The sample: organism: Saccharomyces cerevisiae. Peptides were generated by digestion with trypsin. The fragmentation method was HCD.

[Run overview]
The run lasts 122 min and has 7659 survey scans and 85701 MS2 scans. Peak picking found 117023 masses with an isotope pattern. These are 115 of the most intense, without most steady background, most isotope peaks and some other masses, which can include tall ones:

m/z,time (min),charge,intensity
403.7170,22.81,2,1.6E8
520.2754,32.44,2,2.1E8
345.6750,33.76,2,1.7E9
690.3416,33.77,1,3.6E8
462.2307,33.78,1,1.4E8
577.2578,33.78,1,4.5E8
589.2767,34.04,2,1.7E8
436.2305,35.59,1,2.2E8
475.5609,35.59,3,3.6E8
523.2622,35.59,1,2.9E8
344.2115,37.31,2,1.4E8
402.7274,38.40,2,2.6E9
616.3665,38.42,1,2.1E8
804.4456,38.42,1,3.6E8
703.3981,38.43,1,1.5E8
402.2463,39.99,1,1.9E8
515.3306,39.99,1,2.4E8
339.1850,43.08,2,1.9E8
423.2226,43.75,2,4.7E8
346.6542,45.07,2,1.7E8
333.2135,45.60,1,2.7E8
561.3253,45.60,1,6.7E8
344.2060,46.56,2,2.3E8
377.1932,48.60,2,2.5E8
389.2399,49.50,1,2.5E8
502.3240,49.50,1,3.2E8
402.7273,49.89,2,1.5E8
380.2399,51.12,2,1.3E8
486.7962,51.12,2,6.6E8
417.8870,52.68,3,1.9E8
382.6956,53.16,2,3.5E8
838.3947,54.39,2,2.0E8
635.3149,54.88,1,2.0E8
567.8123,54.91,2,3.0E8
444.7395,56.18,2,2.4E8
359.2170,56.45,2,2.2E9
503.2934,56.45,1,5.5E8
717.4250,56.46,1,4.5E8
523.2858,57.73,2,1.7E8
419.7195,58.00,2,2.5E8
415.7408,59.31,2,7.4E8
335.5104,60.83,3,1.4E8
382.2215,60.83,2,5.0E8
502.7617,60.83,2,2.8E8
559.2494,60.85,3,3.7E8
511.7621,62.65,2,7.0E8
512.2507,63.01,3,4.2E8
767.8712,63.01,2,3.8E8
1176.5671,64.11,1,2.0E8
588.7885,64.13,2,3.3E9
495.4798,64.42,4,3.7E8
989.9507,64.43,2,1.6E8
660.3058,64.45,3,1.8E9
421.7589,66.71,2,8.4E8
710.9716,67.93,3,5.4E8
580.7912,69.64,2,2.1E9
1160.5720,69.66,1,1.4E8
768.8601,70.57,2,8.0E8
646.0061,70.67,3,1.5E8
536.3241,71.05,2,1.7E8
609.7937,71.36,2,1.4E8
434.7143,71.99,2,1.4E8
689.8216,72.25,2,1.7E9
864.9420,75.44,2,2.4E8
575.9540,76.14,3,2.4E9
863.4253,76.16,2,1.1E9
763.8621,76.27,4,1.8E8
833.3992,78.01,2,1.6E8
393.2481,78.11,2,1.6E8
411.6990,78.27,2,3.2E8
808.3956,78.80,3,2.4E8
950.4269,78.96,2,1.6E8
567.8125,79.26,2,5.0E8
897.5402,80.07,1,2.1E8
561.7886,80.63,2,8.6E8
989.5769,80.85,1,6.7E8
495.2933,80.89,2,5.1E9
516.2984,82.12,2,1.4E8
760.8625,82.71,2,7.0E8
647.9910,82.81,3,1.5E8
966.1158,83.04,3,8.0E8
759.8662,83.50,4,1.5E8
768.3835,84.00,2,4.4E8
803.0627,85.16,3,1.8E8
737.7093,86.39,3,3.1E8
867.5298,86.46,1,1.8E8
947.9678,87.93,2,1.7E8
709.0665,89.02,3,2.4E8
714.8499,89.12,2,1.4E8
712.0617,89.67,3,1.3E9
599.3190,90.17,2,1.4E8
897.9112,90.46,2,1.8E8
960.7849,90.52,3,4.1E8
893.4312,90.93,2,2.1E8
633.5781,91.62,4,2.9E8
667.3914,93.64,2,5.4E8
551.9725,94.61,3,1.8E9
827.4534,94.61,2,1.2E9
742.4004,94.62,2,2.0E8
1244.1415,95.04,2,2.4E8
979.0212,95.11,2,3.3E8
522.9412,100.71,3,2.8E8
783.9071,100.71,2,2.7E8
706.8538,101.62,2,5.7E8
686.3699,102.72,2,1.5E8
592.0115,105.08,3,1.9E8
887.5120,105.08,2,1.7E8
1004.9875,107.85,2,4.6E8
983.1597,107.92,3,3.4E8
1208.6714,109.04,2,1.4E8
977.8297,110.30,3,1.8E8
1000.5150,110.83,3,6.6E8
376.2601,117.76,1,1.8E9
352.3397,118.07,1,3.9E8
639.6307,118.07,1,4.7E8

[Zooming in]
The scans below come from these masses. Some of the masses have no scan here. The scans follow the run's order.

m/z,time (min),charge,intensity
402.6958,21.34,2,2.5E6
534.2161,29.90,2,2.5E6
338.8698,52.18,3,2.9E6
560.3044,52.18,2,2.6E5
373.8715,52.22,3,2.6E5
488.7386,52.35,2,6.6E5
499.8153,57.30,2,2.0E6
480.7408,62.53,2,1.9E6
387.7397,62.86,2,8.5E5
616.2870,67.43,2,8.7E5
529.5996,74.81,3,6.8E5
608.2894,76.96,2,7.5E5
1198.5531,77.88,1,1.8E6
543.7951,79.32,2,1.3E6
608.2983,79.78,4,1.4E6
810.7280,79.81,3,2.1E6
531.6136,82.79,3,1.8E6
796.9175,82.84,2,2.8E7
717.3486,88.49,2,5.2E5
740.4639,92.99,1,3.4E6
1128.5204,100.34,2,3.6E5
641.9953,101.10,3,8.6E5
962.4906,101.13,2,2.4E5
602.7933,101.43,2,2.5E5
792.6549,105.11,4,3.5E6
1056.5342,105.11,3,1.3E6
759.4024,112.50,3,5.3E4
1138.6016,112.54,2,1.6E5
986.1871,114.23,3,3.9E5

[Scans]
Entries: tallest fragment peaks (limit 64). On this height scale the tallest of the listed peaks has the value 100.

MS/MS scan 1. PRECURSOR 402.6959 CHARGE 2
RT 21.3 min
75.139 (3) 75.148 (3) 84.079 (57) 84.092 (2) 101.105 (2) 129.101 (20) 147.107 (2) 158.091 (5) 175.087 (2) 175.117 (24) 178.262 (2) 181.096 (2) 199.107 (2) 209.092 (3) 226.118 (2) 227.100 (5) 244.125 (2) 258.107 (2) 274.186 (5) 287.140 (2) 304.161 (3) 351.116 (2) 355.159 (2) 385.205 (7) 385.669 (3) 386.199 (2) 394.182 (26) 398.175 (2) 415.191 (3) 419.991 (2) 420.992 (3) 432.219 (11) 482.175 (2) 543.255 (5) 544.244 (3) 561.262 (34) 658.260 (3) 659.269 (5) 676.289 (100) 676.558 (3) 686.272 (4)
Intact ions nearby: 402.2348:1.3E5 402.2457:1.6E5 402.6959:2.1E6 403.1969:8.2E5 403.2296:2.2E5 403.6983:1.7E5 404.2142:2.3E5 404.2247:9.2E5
Likeliest peptide: KDEAADR
Match probability: 0.55
Competing matches: KDAEADR 0.20; other 0.25
Two adjacent residues could be the other way round.
Annotated peaks for the first candidate: 676.289 [y6], 84.079 [immonium K-17], 561.262 [y5], 394.182 [parent-17^2], 175.117 [y1], 432.219 [y4], 227.100 [b2-17], 543.255 [y5-18], 158.091 [y1-17], 415.191 [y4-17], 226.118 [b2-18], 355.159 [b3-18], 101.105 [a1], 258.107 [internal AAD]

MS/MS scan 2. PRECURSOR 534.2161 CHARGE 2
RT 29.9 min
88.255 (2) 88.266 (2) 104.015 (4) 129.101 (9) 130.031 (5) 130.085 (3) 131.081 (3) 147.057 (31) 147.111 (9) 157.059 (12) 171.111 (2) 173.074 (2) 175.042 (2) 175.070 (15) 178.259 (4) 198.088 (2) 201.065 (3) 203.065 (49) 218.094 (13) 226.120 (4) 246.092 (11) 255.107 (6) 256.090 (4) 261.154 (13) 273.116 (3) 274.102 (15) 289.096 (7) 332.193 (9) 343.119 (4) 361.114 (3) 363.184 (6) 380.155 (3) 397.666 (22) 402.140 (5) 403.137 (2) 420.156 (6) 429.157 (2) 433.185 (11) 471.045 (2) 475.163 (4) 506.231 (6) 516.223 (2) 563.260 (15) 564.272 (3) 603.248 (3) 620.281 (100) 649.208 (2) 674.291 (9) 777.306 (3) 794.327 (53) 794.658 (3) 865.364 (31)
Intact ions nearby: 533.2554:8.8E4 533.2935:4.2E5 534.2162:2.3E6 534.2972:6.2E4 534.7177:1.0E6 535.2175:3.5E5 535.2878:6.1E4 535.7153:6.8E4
Likeliest peptide: SDAC[+71.0371]GGC[+71.0371]ANK
Match probability: 0.90
Annotated peaks: 620.281 [y6], 794.327 [y7], 203.065 [b2], 865.364 [y8], 397.666 [y7^2], 274.102 [b3], 175.070 [a2], 563.260 [y5], 218.094 [internal AC[+71.0371]-28], 261.154 [y2], 246.092 [internal AC[+71.0371]], 433.185 [y8^2], 129.101 [y1-18], 332.193 [y3], 147.111 [y1], 289.096 [internal C[+71.0371]GG], 506.231 [y4], 256.090 [b3-18], 777.306 [y7-17], 361.114 [internal DAC[+71.0371]], 130.085 [y1-17], 603.248 [y6-17]

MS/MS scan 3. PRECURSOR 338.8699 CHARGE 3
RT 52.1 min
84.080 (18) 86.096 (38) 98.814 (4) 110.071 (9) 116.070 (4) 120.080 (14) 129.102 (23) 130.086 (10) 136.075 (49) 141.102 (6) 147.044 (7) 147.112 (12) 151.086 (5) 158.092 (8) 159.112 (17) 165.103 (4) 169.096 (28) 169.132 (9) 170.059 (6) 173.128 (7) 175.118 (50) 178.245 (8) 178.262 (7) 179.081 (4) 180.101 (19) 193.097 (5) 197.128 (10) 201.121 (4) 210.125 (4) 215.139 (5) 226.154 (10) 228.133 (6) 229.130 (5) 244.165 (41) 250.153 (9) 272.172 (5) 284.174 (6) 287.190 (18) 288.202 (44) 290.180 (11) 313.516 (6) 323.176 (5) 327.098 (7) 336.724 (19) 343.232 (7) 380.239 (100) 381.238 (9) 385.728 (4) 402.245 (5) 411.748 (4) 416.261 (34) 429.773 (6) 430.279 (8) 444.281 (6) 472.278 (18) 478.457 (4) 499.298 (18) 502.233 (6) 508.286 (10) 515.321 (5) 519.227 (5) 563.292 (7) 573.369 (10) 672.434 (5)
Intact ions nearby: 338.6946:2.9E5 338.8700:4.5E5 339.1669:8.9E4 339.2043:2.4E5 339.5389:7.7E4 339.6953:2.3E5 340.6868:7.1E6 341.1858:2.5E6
Likeliest peptide: none found

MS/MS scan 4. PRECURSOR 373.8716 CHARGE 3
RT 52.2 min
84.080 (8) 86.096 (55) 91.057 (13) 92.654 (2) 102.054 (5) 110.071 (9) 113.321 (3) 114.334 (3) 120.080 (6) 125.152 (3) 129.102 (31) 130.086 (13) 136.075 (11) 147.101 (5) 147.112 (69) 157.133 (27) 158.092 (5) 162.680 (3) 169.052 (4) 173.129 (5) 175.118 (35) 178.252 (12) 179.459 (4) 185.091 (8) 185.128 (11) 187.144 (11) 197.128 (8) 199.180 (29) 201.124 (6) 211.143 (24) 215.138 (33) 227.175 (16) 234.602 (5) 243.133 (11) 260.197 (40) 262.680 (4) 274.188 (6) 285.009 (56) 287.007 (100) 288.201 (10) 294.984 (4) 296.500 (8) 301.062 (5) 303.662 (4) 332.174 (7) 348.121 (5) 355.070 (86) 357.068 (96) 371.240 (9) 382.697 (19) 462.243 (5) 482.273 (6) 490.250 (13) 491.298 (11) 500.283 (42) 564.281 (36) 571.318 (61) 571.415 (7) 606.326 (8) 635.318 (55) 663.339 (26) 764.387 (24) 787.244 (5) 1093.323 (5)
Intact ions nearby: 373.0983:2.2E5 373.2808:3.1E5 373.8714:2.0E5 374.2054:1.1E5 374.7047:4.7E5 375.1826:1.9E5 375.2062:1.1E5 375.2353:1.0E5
Likeliest peptide: LELTGDTSKR
Match probability: 0.99
Annotated peaks: 86.096 [immonium L/I], 175.118 [y1], 215.138 [a2], 663.339 [y6], 764.387 [y7], 382.697 [y7^2], 243.133 [b2], 84.080 [immonium K-17], 332.174 [y6^2], 158.092 [y1-17], 102.054 [immonium E], 303.662 [y5^2]

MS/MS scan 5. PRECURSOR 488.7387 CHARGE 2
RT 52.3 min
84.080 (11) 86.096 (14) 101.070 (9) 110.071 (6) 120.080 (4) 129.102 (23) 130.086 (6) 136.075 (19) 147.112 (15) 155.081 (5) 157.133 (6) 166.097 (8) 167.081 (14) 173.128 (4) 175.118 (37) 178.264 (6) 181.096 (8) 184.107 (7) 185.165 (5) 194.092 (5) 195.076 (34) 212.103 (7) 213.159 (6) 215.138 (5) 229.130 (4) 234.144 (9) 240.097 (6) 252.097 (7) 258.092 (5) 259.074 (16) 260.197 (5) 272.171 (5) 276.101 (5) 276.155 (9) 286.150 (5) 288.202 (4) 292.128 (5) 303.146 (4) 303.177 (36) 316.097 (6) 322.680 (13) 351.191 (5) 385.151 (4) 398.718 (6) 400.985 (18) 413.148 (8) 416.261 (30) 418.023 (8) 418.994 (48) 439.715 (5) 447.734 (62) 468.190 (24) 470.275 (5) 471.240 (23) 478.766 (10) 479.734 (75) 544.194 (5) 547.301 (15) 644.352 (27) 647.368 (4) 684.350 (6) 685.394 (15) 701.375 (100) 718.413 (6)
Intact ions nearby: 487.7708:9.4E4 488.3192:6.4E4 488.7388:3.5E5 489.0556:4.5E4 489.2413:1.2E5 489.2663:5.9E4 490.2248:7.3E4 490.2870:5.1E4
Likeliest peptide: QM(+15.99)GPMIQR
Match probability: 0.99
Annotated peaks: 701.375 [y6], 479.734 [parent-18^2], 175.118 [y1], 303.177 [y2], 416.261 [y3], 644.352 [y5], 259.074 [b2-17], 547.301 [y4], 86.096 [immonium L/I], 322.680 [y5^2], 101.070 [a1], 413.148 [b4-17], 212.103 [b2-64], 316.097 [b3-17], 684.350 [y6-17], 544.194 [b5-17], 286.150 [y2-17], 258.092 [b2-18], 351.191 [y6^2], 276.101 [b2], 155.081 [internal GP]

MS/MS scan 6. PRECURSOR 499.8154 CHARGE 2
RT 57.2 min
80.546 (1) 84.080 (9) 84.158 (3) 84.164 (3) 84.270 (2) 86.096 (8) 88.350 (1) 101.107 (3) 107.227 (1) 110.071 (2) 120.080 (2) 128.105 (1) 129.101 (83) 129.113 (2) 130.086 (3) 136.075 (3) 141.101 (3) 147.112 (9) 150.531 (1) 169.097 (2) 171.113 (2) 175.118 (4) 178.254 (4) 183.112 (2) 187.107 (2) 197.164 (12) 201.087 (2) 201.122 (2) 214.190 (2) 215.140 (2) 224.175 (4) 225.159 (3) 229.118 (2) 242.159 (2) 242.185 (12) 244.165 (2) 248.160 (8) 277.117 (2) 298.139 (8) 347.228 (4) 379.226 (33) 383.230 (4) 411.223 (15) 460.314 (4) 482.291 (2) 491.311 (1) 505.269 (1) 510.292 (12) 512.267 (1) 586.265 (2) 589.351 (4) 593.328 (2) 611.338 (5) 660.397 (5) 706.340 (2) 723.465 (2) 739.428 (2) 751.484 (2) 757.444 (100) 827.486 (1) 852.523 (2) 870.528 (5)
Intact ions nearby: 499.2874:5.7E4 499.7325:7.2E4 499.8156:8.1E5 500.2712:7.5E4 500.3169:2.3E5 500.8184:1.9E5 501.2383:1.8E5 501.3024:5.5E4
Likeliest peptide: KIPAEIVTK
Match probability: 0.99
Annotated peaks: 757.444 [y7], 129.101 [y1-18], 379.226 [y7^2], 411.223 [internal IPAE], 510.292 [internal PAEIV], 242.185 [b2], 84.080 [immonium K-17], 147.112 [y1], 248.160 [y2], 298.139 [internal PAE], 86.096 [immonium L/I], 870.528 [y8], 660.397 [y6], 611.338 [internal PAEIVT], 224.175 [b2-18], 589.351 [y5], 347.228 [y3], 460.314 [y4], 101.107 [a1], 130.086 [y1-17], 225.159 [b2-17], 141.101 [internal PA-28], 201.122 [internal VT], 169.097 [internal PA], 214.190 [a2], 739.428 [y7-18], 201.087 [internal AE], 183.112 [internal VT-18], 852.523 [b8]

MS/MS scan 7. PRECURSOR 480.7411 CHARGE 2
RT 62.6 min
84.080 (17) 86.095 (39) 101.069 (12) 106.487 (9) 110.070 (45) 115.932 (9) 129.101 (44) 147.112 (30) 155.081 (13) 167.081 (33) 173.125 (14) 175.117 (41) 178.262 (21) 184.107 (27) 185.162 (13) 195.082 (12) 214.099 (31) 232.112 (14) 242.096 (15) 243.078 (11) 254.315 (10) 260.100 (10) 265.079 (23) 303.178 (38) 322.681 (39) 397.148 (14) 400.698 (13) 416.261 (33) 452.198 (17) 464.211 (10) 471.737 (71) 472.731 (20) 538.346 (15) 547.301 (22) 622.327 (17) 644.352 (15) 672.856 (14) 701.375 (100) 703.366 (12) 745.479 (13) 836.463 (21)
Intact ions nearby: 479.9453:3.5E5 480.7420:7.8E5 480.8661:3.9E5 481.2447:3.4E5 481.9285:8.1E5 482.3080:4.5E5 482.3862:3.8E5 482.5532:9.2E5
Compared with scan 5, the neutral mass is about 16.00 Da lighter. Shared peaks include that scan's y1, y2, y3, y4, y5, y5^2 and y6.
Likeliest peptide: QMGPMIQR
Match probability: 0.99
Annotated peaks: 701.375 [y6], 471.737 [parent-18^2], 175.117 [y1], 86.095 [immonium L/I], 322.681 [y5^2], 303.178 [y2], 416.261 [y3], 547.301 [y4], 644.352 [y5], 242.096 [b2-18], 232.112 [a2], 155.081 [internal GP], 101.069 [a1], 243.078 [b2-17]

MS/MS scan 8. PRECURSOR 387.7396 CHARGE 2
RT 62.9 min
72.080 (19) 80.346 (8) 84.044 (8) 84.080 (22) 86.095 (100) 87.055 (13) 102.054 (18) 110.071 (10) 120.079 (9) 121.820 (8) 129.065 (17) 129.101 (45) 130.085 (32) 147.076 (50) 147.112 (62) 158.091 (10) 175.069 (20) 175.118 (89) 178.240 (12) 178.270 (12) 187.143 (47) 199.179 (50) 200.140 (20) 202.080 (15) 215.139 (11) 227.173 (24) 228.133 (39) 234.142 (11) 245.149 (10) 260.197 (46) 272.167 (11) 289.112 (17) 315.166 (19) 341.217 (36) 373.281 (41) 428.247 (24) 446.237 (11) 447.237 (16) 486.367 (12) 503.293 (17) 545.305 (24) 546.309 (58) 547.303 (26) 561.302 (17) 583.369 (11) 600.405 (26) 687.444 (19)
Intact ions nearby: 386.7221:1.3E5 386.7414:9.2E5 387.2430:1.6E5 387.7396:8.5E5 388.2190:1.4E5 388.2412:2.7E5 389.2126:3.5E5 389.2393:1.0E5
Likeliest peptide: SSNILIK
Match probability: 0.99
Annotated peaks: 86.095 [immonium L/I], 147.112 [y1], 147.076 [a2], 260.197 [y2], 129.101 [y1-18], 373.281 [y3], 341.217 [internal NIL], 130.085 [y1-17], 600.405 [y5], 428.247 [internal SNIL], 84.080 [immonium K-17], 175.069 [b2], 687.444 [y6], 315.166 [internal SNI], 289.112 [b3], 87.055 [immonium N], 486.367 [y4]

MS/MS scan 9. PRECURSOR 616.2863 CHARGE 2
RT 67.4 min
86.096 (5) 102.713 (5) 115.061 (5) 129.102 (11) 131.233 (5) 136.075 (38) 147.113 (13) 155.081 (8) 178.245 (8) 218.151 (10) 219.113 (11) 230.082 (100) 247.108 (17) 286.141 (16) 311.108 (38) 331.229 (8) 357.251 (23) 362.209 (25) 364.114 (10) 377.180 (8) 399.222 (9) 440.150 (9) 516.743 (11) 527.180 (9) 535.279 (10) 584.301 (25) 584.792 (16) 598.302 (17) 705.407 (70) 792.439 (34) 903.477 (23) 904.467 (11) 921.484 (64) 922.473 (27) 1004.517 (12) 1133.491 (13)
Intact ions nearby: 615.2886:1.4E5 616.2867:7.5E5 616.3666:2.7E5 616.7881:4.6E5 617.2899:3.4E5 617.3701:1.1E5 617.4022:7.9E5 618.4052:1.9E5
Likeliest peptide: YM(+15.99)ESPFVNTK
Match probability: 0.99
Annotated peaks: 705.407 [y6], 921.484 [y8], 136.075 [immonium Y], 311.108 [b2], 792.439 [y7], 362.209 [y3], 903.477 [y8-18], 147.113 [y1], 1004.517 [y9-64], 129.102 [y1-18], 904.467 [y8-17], 527.180 [b4], 440.150 [b3]

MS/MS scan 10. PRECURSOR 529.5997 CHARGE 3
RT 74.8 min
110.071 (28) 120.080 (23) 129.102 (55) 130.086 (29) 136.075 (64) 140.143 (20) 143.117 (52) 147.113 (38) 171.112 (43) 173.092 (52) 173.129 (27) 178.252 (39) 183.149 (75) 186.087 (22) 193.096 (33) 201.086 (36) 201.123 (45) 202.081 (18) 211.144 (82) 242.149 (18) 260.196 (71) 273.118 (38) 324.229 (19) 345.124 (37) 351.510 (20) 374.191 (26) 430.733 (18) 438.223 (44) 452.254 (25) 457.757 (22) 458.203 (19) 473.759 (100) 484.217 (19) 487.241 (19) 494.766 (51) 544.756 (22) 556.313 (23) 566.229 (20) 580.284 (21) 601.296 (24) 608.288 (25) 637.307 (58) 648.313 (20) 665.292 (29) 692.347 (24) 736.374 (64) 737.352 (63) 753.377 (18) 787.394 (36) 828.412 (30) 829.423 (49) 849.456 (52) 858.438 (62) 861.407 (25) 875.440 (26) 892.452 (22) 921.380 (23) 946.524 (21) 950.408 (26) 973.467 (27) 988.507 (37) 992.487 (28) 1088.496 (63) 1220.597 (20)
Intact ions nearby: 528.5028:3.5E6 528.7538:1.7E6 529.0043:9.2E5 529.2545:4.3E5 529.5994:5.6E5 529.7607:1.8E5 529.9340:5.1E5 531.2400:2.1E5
Likeliest peptide: ISNALDGSHSVMDLK
Match probability: 0.99
Annotated peaks: 260.196 [y2], 1088.496 [y10], 737.352 [y14^2], 129.102 [y1-18], 829.423 [y7], 201.123 [b2], 147.113 [y1], 273.118 [internal SNA], 130.086 [y1-17], 110.071 [immonium H], 173.129 [a2], 973.467 [y9], 601.296 [y11^2], 544.756 [y10^2], 487.241 [y9^2]

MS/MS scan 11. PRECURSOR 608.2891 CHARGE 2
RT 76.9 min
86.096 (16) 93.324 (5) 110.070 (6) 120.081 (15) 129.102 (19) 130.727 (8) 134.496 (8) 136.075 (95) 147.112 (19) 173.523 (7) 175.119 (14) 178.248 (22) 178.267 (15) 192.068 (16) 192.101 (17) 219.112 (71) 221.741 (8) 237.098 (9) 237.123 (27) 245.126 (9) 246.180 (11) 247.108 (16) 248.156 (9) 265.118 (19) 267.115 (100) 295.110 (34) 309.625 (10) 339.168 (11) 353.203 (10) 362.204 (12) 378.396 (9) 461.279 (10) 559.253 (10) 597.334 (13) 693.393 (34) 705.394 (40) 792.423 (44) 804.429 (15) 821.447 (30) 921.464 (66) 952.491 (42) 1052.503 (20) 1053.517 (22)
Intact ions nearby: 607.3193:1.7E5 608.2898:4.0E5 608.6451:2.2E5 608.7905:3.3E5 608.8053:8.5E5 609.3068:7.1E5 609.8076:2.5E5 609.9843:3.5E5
Against scan 9, the neutral mass is about 15.99 Da lighter. The peaks in common include scan 9's y1, y3, y6, y7 and y8. Moved by the same mass: scan 9's b2 to 295.110.
Likeliest peptide: YMESPFVNTK
Match probability: 0.99
Annotated peaks: 267.115 [a2], 136.075 [immonium Y], 921.464 [y8], 792.423 [y7], 705.394 [y6], 295.110 [b2], 1052.503 [y9], 147.112 [y1], 129.102 [y1-18], 120.081 [immonium F], 362.204 [y3], 461.279 [y4], 353.203 [y6^2], 245.126 [internal PF], 248.156 [y2]

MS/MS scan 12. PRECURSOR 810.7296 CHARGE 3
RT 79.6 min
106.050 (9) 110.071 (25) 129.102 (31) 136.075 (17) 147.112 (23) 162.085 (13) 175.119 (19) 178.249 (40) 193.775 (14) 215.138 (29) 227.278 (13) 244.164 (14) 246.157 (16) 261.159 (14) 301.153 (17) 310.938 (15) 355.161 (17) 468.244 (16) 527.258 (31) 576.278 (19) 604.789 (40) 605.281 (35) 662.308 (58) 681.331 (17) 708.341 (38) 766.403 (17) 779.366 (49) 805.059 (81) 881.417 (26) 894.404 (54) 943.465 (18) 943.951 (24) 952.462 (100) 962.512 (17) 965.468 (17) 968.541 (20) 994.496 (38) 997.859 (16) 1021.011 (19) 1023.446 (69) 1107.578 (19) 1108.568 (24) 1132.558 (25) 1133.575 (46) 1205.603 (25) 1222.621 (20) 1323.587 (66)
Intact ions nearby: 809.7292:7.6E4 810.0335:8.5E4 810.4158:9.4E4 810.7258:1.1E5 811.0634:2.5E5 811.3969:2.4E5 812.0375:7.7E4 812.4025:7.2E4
Likeliest peptide: ELFHPEQLIN(+0.98)GKEDAANNYAR
Match probability: 0.98
Annotated peaks: 952.462 [y17^2], 805.059 [parent-17^3], 1023.446 [y9], 1323.587 [y12], 662.308 [y12^2], 894.404 [y8], 779.366 [y7], 604.789 [y11^2], 994.496 [b8], 708.341 [y6], 527.258 [b4], 215.138 [a2], 881.417 [b7], 110.071 [immonium H], 1205.603 [b10-17], 943.951 [y17-17^2], 1222.621 [b10], 175.119 [y1], 1107.578 [b9], 576.278 [y10^2], 1021.011 [y18^2], 943.465 [y17-18^2], 355.161 [internal PEQ], 136.075 [immonium Y], 468.244 [internal PEQL], 246.157 [y2], 261.159 [internal LF]

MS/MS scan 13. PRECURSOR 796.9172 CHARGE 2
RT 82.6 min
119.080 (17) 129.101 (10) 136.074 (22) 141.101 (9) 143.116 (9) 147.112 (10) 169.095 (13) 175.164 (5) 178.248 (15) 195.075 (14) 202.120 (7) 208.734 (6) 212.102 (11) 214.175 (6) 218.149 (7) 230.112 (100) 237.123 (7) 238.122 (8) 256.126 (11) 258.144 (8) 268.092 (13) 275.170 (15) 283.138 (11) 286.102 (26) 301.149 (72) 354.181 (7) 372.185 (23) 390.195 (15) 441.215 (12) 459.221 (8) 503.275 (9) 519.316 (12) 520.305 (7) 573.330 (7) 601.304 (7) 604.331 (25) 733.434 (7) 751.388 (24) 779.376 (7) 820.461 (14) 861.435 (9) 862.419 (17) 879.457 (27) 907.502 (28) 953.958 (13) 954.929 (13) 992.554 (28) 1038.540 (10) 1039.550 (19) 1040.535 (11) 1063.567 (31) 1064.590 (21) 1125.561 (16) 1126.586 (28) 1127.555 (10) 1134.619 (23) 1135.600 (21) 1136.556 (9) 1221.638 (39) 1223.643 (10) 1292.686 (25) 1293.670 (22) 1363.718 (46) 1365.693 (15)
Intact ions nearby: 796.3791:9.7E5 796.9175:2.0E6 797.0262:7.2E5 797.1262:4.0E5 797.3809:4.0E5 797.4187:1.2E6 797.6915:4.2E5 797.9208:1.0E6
Likeliest peptide: TQAASAAIQFTIDQK
Match probability: 0.99
Annotated peaks: 230.112 [b2], 301.149 [b3], 1363.718 [y13], 1221.638 [y11], 1063.567 [y9], 992.554 [y8], 879.457 [y7], 1292.686 [y12], 604.331 [y5], 751.388 [y6], 372.185 [b4], 1134.619 [y10], 862.419 [y7-17], 275.170 [y2], 390.195 [y3], 441.215 [b5-18], 283.138 [b3-18], 212.102 [b2-18], 147.112 [y1], 129.101 [y1-18], 861.435 [y7-18], 503.275 [y4], 258.144 [y2-17], 459.221 [b5], 354.181 [b4-18], 601.304 [b7], 202.120 [a2]

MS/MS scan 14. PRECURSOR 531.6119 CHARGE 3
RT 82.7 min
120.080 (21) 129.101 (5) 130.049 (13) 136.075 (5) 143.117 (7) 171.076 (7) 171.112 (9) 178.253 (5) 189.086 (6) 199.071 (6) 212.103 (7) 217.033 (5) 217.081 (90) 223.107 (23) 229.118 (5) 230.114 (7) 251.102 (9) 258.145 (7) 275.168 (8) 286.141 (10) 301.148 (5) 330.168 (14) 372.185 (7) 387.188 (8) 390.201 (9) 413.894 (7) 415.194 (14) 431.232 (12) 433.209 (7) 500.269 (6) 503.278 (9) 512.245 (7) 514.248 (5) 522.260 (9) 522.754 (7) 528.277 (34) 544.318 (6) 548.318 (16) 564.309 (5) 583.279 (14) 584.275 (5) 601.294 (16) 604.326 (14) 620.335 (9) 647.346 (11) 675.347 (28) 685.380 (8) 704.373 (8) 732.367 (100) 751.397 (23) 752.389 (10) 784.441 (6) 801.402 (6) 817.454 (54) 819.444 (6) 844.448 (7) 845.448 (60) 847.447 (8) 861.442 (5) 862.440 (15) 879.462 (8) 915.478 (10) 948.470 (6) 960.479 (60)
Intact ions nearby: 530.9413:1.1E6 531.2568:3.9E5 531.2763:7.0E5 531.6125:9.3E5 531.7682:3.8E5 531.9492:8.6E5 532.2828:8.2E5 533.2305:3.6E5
The same neutral mass as scan 13, in a different charge state and at about the same time. Recurring here: that scan's b4, b7, y2, y3, y4, y5, y6 and y7.
Likeliest peptide: TQAASAAIQFTIDQK
Match probability: 0.99
Annotated peaks: 751.397 [y6], 120.080 [immonium F], 601.294 [b7], 862.440 [y7-17], 604.326 [y5], 583.279 [b7-18], 431.232 [y7-18^2], 503.278 [y4], 390.201 [y3], 879.462 [y7], 275.168 [y2], 230.114 [b2], 372.185 [b4], 512.245 [b6-18], 258.145 [y2-17], 212.103 [b2-18], 129.101 [y1-18], 301.148 [b3], 861.442 [y7-18], 584.275 [b7-17]

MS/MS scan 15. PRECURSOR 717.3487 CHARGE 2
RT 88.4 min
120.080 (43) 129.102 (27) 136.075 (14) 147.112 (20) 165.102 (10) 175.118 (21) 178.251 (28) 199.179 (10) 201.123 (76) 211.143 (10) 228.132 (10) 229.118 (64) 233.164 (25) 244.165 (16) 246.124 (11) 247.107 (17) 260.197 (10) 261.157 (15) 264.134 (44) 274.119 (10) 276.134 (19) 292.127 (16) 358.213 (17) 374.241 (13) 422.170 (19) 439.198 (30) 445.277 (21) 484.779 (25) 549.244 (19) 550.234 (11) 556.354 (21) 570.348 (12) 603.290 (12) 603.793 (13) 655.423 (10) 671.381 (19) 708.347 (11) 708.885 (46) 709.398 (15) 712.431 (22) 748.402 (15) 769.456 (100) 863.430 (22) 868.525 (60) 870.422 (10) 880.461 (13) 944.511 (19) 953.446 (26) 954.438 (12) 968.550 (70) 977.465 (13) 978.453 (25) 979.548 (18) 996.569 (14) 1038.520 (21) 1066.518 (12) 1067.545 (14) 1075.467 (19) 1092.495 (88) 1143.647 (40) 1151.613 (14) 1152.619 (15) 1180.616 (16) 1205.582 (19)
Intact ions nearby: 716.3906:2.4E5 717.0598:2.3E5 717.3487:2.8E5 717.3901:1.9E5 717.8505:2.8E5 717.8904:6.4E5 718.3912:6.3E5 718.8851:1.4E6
Likeliest peptide: DIINN(+0.98)DSTNWIK
Match probability: 0.60
Competing matches: DIIN(+0.98)NDSTNWIK 0.40
Same sequence; the site is what is uncertain.
Annotated peaks for the first candidate: 1092.495 [y9], 201.123 [a2], 229.118 [b2], 129.102 [y1-18], 978.453 [y8], 863.430 [y7], 147.112 [y1], 1075.467 [y9-17], 1205.582 [y10], 748.402 [y6], 603.793 [y10^2 13C], 603.290 [y10^2], 708.347 [parent-18^2], 260.197 [y2]

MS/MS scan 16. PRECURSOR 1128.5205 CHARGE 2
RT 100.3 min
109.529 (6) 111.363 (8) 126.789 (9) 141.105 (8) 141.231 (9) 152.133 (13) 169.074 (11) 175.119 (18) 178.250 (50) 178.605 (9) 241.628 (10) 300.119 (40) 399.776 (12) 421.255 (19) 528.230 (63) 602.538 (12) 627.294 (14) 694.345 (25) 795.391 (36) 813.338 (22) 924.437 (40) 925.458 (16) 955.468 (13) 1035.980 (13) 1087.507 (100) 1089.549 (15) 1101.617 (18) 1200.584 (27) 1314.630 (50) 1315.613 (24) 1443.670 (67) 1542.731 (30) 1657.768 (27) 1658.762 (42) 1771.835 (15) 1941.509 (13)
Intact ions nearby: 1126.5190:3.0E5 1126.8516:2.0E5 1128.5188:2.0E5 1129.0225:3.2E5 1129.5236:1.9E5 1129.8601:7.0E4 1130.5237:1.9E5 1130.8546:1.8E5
Likeliest peptide: ADPSDLDVENIYETSGEFVR
Match probability: 0.99
Annotated peaks: 1087.507 [y9], 1443.670 [y12], 528.230 [internal PSDLD], 1314.630 [y11], 1658.762 [y14 13C], 924.437 [y8], 300.119 [internal DPS], 795.391 [y7], 1542.731 [y13], 1200.584 [y10], 1657.768 [y14], 694.345 [y6], 421.255 [y3], 175.119 [y1], 627.294 [internal PSDLDV]

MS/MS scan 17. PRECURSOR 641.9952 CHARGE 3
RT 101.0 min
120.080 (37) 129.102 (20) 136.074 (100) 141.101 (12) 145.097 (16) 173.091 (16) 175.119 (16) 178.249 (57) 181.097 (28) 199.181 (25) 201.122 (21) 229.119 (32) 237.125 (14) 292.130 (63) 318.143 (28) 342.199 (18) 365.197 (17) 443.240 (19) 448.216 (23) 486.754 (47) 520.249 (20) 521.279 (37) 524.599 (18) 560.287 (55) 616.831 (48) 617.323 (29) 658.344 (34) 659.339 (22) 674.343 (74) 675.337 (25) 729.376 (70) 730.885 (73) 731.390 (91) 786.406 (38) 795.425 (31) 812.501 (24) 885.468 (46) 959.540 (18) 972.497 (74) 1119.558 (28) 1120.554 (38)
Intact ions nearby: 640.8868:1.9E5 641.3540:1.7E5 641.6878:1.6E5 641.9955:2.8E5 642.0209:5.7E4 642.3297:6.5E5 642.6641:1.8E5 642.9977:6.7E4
Likeliest peptide: ATYQLDLFSGVAHGFAAR
Match probability: 0.99
Annotated peaks: 136.074 [immonium Y], 731.390 [y14^2 13C], 972.497 [y10], 674.343 [y13^2], 730.885 [y14^2], 729.376 [y7], 292.130 [internal YQ], 560.287 [y11^2], 616.831 [y12^2], 486.754 [y10^2], 885.468 [y9], 786.406 [y15-17^2], 1120.554 [y11 13C], 521.279 [y5], 120.080 [immonium F], 658.344 [y6], 229.119 [internal LD], 1119.558 [y11], 318.143 [b3-18], 201.122 [internal LD-28], 443.240 [y9^2], 365.197 [y7^2], 175.119 [y1], 145.097 [a2], 173.091 [b2]

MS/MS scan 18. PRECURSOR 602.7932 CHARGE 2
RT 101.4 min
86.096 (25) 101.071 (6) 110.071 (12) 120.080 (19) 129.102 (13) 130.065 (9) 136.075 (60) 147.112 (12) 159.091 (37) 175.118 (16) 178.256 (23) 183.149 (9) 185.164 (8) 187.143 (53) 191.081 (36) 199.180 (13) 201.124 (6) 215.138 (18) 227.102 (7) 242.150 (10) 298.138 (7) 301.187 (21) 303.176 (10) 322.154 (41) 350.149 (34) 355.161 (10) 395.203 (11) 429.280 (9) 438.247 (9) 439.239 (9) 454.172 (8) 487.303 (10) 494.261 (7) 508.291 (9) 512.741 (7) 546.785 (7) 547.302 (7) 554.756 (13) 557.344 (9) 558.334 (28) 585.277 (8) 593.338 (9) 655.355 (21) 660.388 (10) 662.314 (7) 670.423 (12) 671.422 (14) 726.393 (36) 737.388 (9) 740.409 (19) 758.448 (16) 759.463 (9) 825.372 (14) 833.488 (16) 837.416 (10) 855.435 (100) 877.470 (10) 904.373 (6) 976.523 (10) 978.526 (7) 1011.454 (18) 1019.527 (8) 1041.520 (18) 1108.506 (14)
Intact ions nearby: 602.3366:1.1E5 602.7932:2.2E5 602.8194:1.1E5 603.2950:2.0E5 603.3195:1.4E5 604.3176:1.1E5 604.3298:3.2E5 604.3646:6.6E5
Likeliest peptide: YWEAFLGYR
Match probability: 0.99
Annotated peaks: 855.435 [y7], 136.075 [immonium Y], 322.154 [a2], 159.091 [immonium W], 726.393 [y6], 350.149 [b2], 86.096 [immonium L/I], 655.355 [y5], 120.080 [immonium F], 1041.520 [y8], 175.118 [y1], 395.203 [y3], 837.416 [y7-18], 508.291 [y4]

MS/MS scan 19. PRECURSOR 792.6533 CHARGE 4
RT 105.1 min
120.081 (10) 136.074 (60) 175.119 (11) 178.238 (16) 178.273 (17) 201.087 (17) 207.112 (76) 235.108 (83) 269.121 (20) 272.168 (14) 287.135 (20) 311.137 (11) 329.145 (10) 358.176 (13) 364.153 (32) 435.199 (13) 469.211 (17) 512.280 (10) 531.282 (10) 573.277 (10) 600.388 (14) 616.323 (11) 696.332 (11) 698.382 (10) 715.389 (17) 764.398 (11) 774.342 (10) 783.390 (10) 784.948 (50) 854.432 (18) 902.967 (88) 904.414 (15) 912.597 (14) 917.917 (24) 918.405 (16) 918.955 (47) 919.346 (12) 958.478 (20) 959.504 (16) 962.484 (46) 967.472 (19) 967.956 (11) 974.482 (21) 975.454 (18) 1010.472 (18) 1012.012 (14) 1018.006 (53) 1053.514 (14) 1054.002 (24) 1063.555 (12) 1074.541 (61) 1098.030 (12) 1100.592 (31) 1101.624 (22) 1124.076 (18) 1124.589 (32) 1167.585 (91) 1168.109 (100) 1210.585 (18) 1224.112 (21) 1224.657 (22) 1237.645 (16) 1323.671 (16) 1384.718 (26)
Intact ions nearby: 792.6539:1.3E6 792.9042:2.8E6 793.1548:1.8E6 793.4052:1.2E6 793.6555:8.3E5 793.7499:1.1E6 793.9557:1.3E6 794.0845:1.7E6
Likeliest peptide: YAEAGASAISVLTEPHWFHGSLQDLVNVR
Match probability: 0.99
Annotated peaks: 1167.585 [y20^2], 902.967 [y15^2], 235.108 [b2], 207.112 [a2], 1074.541 [y18^2], 136.074 [immonium Y], 1018.006 [y17^2], 364.153 [b3], 1100.592 [y10], 1384.718 [y12], 1054.002 [b20-18^2], 1224.112 [y21^2], 287.135 [internal AGAS], 958.478 [y16-18^2], 967.472 [y16^2], 854.432 [y14^2], 1124.076 [y19^2], 201.087 [internal AE], 1237.645 [y11], 600.388 [y5], 175.119 [y1], 120.081 [immonium F], 698.382 [y6-17], 329.145 [internal AEAG]

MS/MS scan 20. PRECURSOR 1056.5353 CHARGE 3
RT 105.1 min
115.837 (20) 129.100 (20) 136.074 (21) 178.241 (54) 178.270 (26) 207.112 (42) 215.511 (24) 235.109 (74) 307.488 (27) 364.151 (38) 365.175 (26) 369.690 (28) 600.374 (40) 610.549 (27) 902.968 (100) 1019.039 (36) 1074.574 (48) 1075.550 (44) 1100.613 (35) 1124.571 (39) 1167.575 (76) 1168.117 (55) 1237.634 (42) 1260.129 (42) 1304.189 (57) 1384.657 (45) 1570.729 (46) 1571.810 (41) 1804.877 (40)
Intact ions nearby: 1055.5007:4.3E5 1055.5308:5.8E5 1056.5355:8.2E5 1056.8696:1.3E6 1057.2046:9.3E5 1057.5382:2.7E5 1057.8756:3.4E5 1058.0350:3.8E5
The same neutral mass as scan 19, at another charge and at about the same time. The peaks in common include scan 19's b2, b3, y10 and y15^2.
Likeliest peptide: YAEAGASAISVLTEPHWFHGSLQDLVNVR
Match probability: 0.60
Competing matches: other 0.40
Annotated peaks: 902.968 [y15^2], 235.109 [b2], 207.112 [a2], 364.151 [b3], 1100.613 [y10], 136.074 [immonium Y]

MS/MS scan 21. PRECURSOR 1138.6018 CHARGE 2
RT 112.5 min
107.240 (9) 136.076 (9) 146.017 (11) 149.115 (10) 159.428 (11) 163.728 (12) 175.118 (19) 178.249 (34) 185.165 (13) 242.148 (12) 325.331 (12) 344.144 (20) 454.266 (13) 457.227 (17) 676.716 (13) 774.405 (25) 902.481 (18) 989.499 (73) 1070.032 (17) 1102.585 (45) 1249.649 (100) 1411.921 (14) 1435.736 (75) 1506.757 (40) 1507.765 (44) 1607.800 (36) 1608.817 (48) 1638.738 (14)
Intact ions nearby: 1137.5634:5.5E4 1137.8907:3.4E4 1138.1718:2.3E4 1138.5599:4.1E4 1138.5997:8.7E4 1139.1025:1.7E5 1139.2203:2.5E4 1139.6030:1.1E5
Likeliest peptide: VLLDDLTAWFISQGSENVIR
Match probability: 0.90
Annotated peaks: 1249.649 [y11], 1435.736 [y12], 989.499 [y9], 1102.585 [y10], 1507.765 [y13 13C], 1506.757 [y13], 1607.800 [y14], 774.405 [y7], 344.144 [internal LDD], 175.118 [y1], 902.481 [y8], 457.227 [internal LLDD], 185.165 [a2]

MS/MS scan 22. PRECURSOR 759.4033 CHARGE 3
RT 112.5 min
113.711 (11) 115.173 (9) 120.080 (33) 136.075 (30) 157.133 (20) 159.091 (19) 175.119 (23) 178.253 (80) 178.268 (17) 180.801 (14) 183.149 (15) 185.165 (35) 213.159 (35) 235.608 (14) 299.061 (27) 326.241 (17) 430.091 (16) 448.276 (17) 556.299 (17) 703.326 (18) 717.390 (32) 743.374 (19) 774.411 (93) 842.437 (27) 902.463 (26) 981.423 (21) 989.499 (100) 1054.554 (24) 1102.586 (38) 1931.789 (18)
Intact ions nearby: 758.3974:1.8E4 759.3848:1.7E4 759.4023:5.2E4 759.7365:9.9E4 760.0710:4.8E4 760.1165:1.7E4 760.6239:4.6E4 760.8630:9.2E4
Same neutral mass as scan 21, in a different charge state and at about the same time. Shared peaks include that scan's y1, y7, y8, y9 and y10.
Likeliest peptide: VLLDDLTAWFISQGSENVIR
Match probability: 0.90
Annotated peaks: 989.499 [y9], 774.411 [y7], 1102.586 [y10], 185.165 [a2], 213.159 [b2], 120.080 [immonium F], 717.390 [y6], 902.463 [y8], 175.119 [y1], 159.091 [immonium W], 556.299 [b5], 326.241 [b3]

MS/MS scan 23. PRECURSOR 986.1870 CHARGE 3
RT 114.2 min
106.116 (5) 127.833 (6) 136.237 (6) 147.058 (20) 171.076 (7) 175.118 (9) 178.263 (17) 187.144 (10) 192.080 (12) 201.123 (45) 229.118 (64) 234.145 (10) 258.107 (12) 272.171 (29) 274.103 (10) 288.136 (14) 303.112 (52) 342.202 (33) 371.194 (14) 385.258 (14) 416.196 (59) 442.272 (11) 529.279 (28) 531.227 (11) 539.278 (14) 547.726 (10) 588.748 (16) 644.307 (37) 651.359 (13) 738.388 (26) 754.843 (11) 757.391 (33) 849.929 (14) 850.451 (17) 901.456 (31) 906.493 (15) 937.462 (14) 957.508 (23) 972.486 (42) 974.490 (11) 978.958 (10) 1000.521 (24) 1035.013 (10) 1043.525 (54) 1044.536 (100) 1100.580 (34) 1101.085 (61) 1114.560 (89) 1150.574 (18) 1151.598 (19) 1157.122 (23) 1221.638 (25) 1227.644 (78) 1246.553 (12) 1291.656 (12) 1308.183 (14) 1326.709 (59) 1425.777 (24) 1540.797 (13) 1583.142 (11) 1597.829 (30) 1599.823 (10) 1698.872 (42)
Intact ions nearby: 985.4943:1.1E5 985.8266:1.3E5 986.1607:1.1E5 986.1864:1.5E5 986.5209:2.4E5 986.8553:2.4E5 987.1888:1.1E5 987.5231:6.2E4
Likeliest peptide: DIIC[+71.0371]QIISSTITGDVVLAAAYSHELPR
Match probability: 0.90
Annotated peaks: 1044.536 [b9], 1114.560 [y10], 1227.644 [y11], 229.118 [b2], 1101.085 [y21^2 13C], 1326.709 [y12], 416.196 [internal IC[+71.0371]Q], 1043.525 [y9], 303.112 [internal C[+71.0371]Q], 201.123 [a2], 972.486 [y8], 1698.872 [y16], 644.307 [b5], 1100.580 [y21^2], 757.391 [b6], 342.202 [b3], 901.456 [y7], 1597.829 [y15], 272.171 [y2], 529.279 [internal IIC[+71.0371]Q], 738.388 [y6], 1425.777 [y13], 1000.521 [y19^2], 957.508 [b8], 1157.122 [y22^2], 906.493 [y17^2], 371.194 [internal GDVV], 385.258 [y3], 849.929 [y16^2], 288.136 [internal IC[+71.0371]], 1308.183 [y24^2], 1540.797 [y14], 651.359 [y5], 274.103 [internal TGD], 175.118 [y1]

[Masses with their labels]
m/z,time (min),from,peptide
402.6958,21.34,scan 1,KDEAADR (uncertain)
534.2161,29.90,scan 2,SDAC[+71.0371]GGC[+71.0371]ANK
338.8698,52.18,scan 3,not assigned
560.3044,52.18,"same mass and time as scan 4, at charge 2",LELTGDTSKR
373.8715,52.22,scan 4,LELTGDTSKR
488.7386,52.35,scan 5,QM(+15.99)GPMIQR
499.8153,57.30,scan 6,KIPAEIVTK
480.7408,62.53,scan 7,QMGPMIQR
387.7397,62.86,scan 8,SSNILIK
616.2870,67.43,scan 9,YM(+15.99)ESPFVNTK
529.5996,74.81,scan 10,ISNALDGSHSVMDLK
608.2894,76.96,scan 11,YMESPFVNTK
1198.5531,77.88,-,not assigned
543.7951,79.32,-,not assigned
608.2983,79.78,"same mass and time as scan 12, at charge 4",ELFHPEQLIN(+0.98)GKEDAANNYAR
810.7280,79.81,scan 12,ELFHPEQLIN(+0.98)GKEDAANNYAR
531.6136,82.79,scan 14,TQAASAAIQFTIDQK
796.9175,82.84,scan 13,TQAASAAIQFTIDQK
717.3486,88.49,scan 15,DIINN(+0.98)DSTNWIK (site uncertain)
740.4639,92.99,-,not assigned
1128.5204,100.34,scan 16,ADPSDLDVENIYETSGEFVR
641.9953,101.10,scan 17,ATYQLDLFSGVAHGFAAR
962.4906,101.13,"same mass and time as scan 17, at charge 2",ATYQLDLFSGVAHGFAAR
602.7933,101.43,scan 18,YWEAFLGYR
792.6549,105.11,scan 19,YAEAGASAISVLTEPHWFHGSLQDLVNVR
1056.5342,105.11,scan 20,YAEAGASAISVLTEPHWFHGSLQDLVNVR (uncertain)
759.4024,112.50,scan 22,VLLDDLTAWFISQGSENVIR
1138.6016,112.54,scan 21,VLLDDLTAWFISQGSENVIR
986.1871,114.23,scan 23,DIIC[+71.0371]QIISSTITGDVVLAAAYSHELPR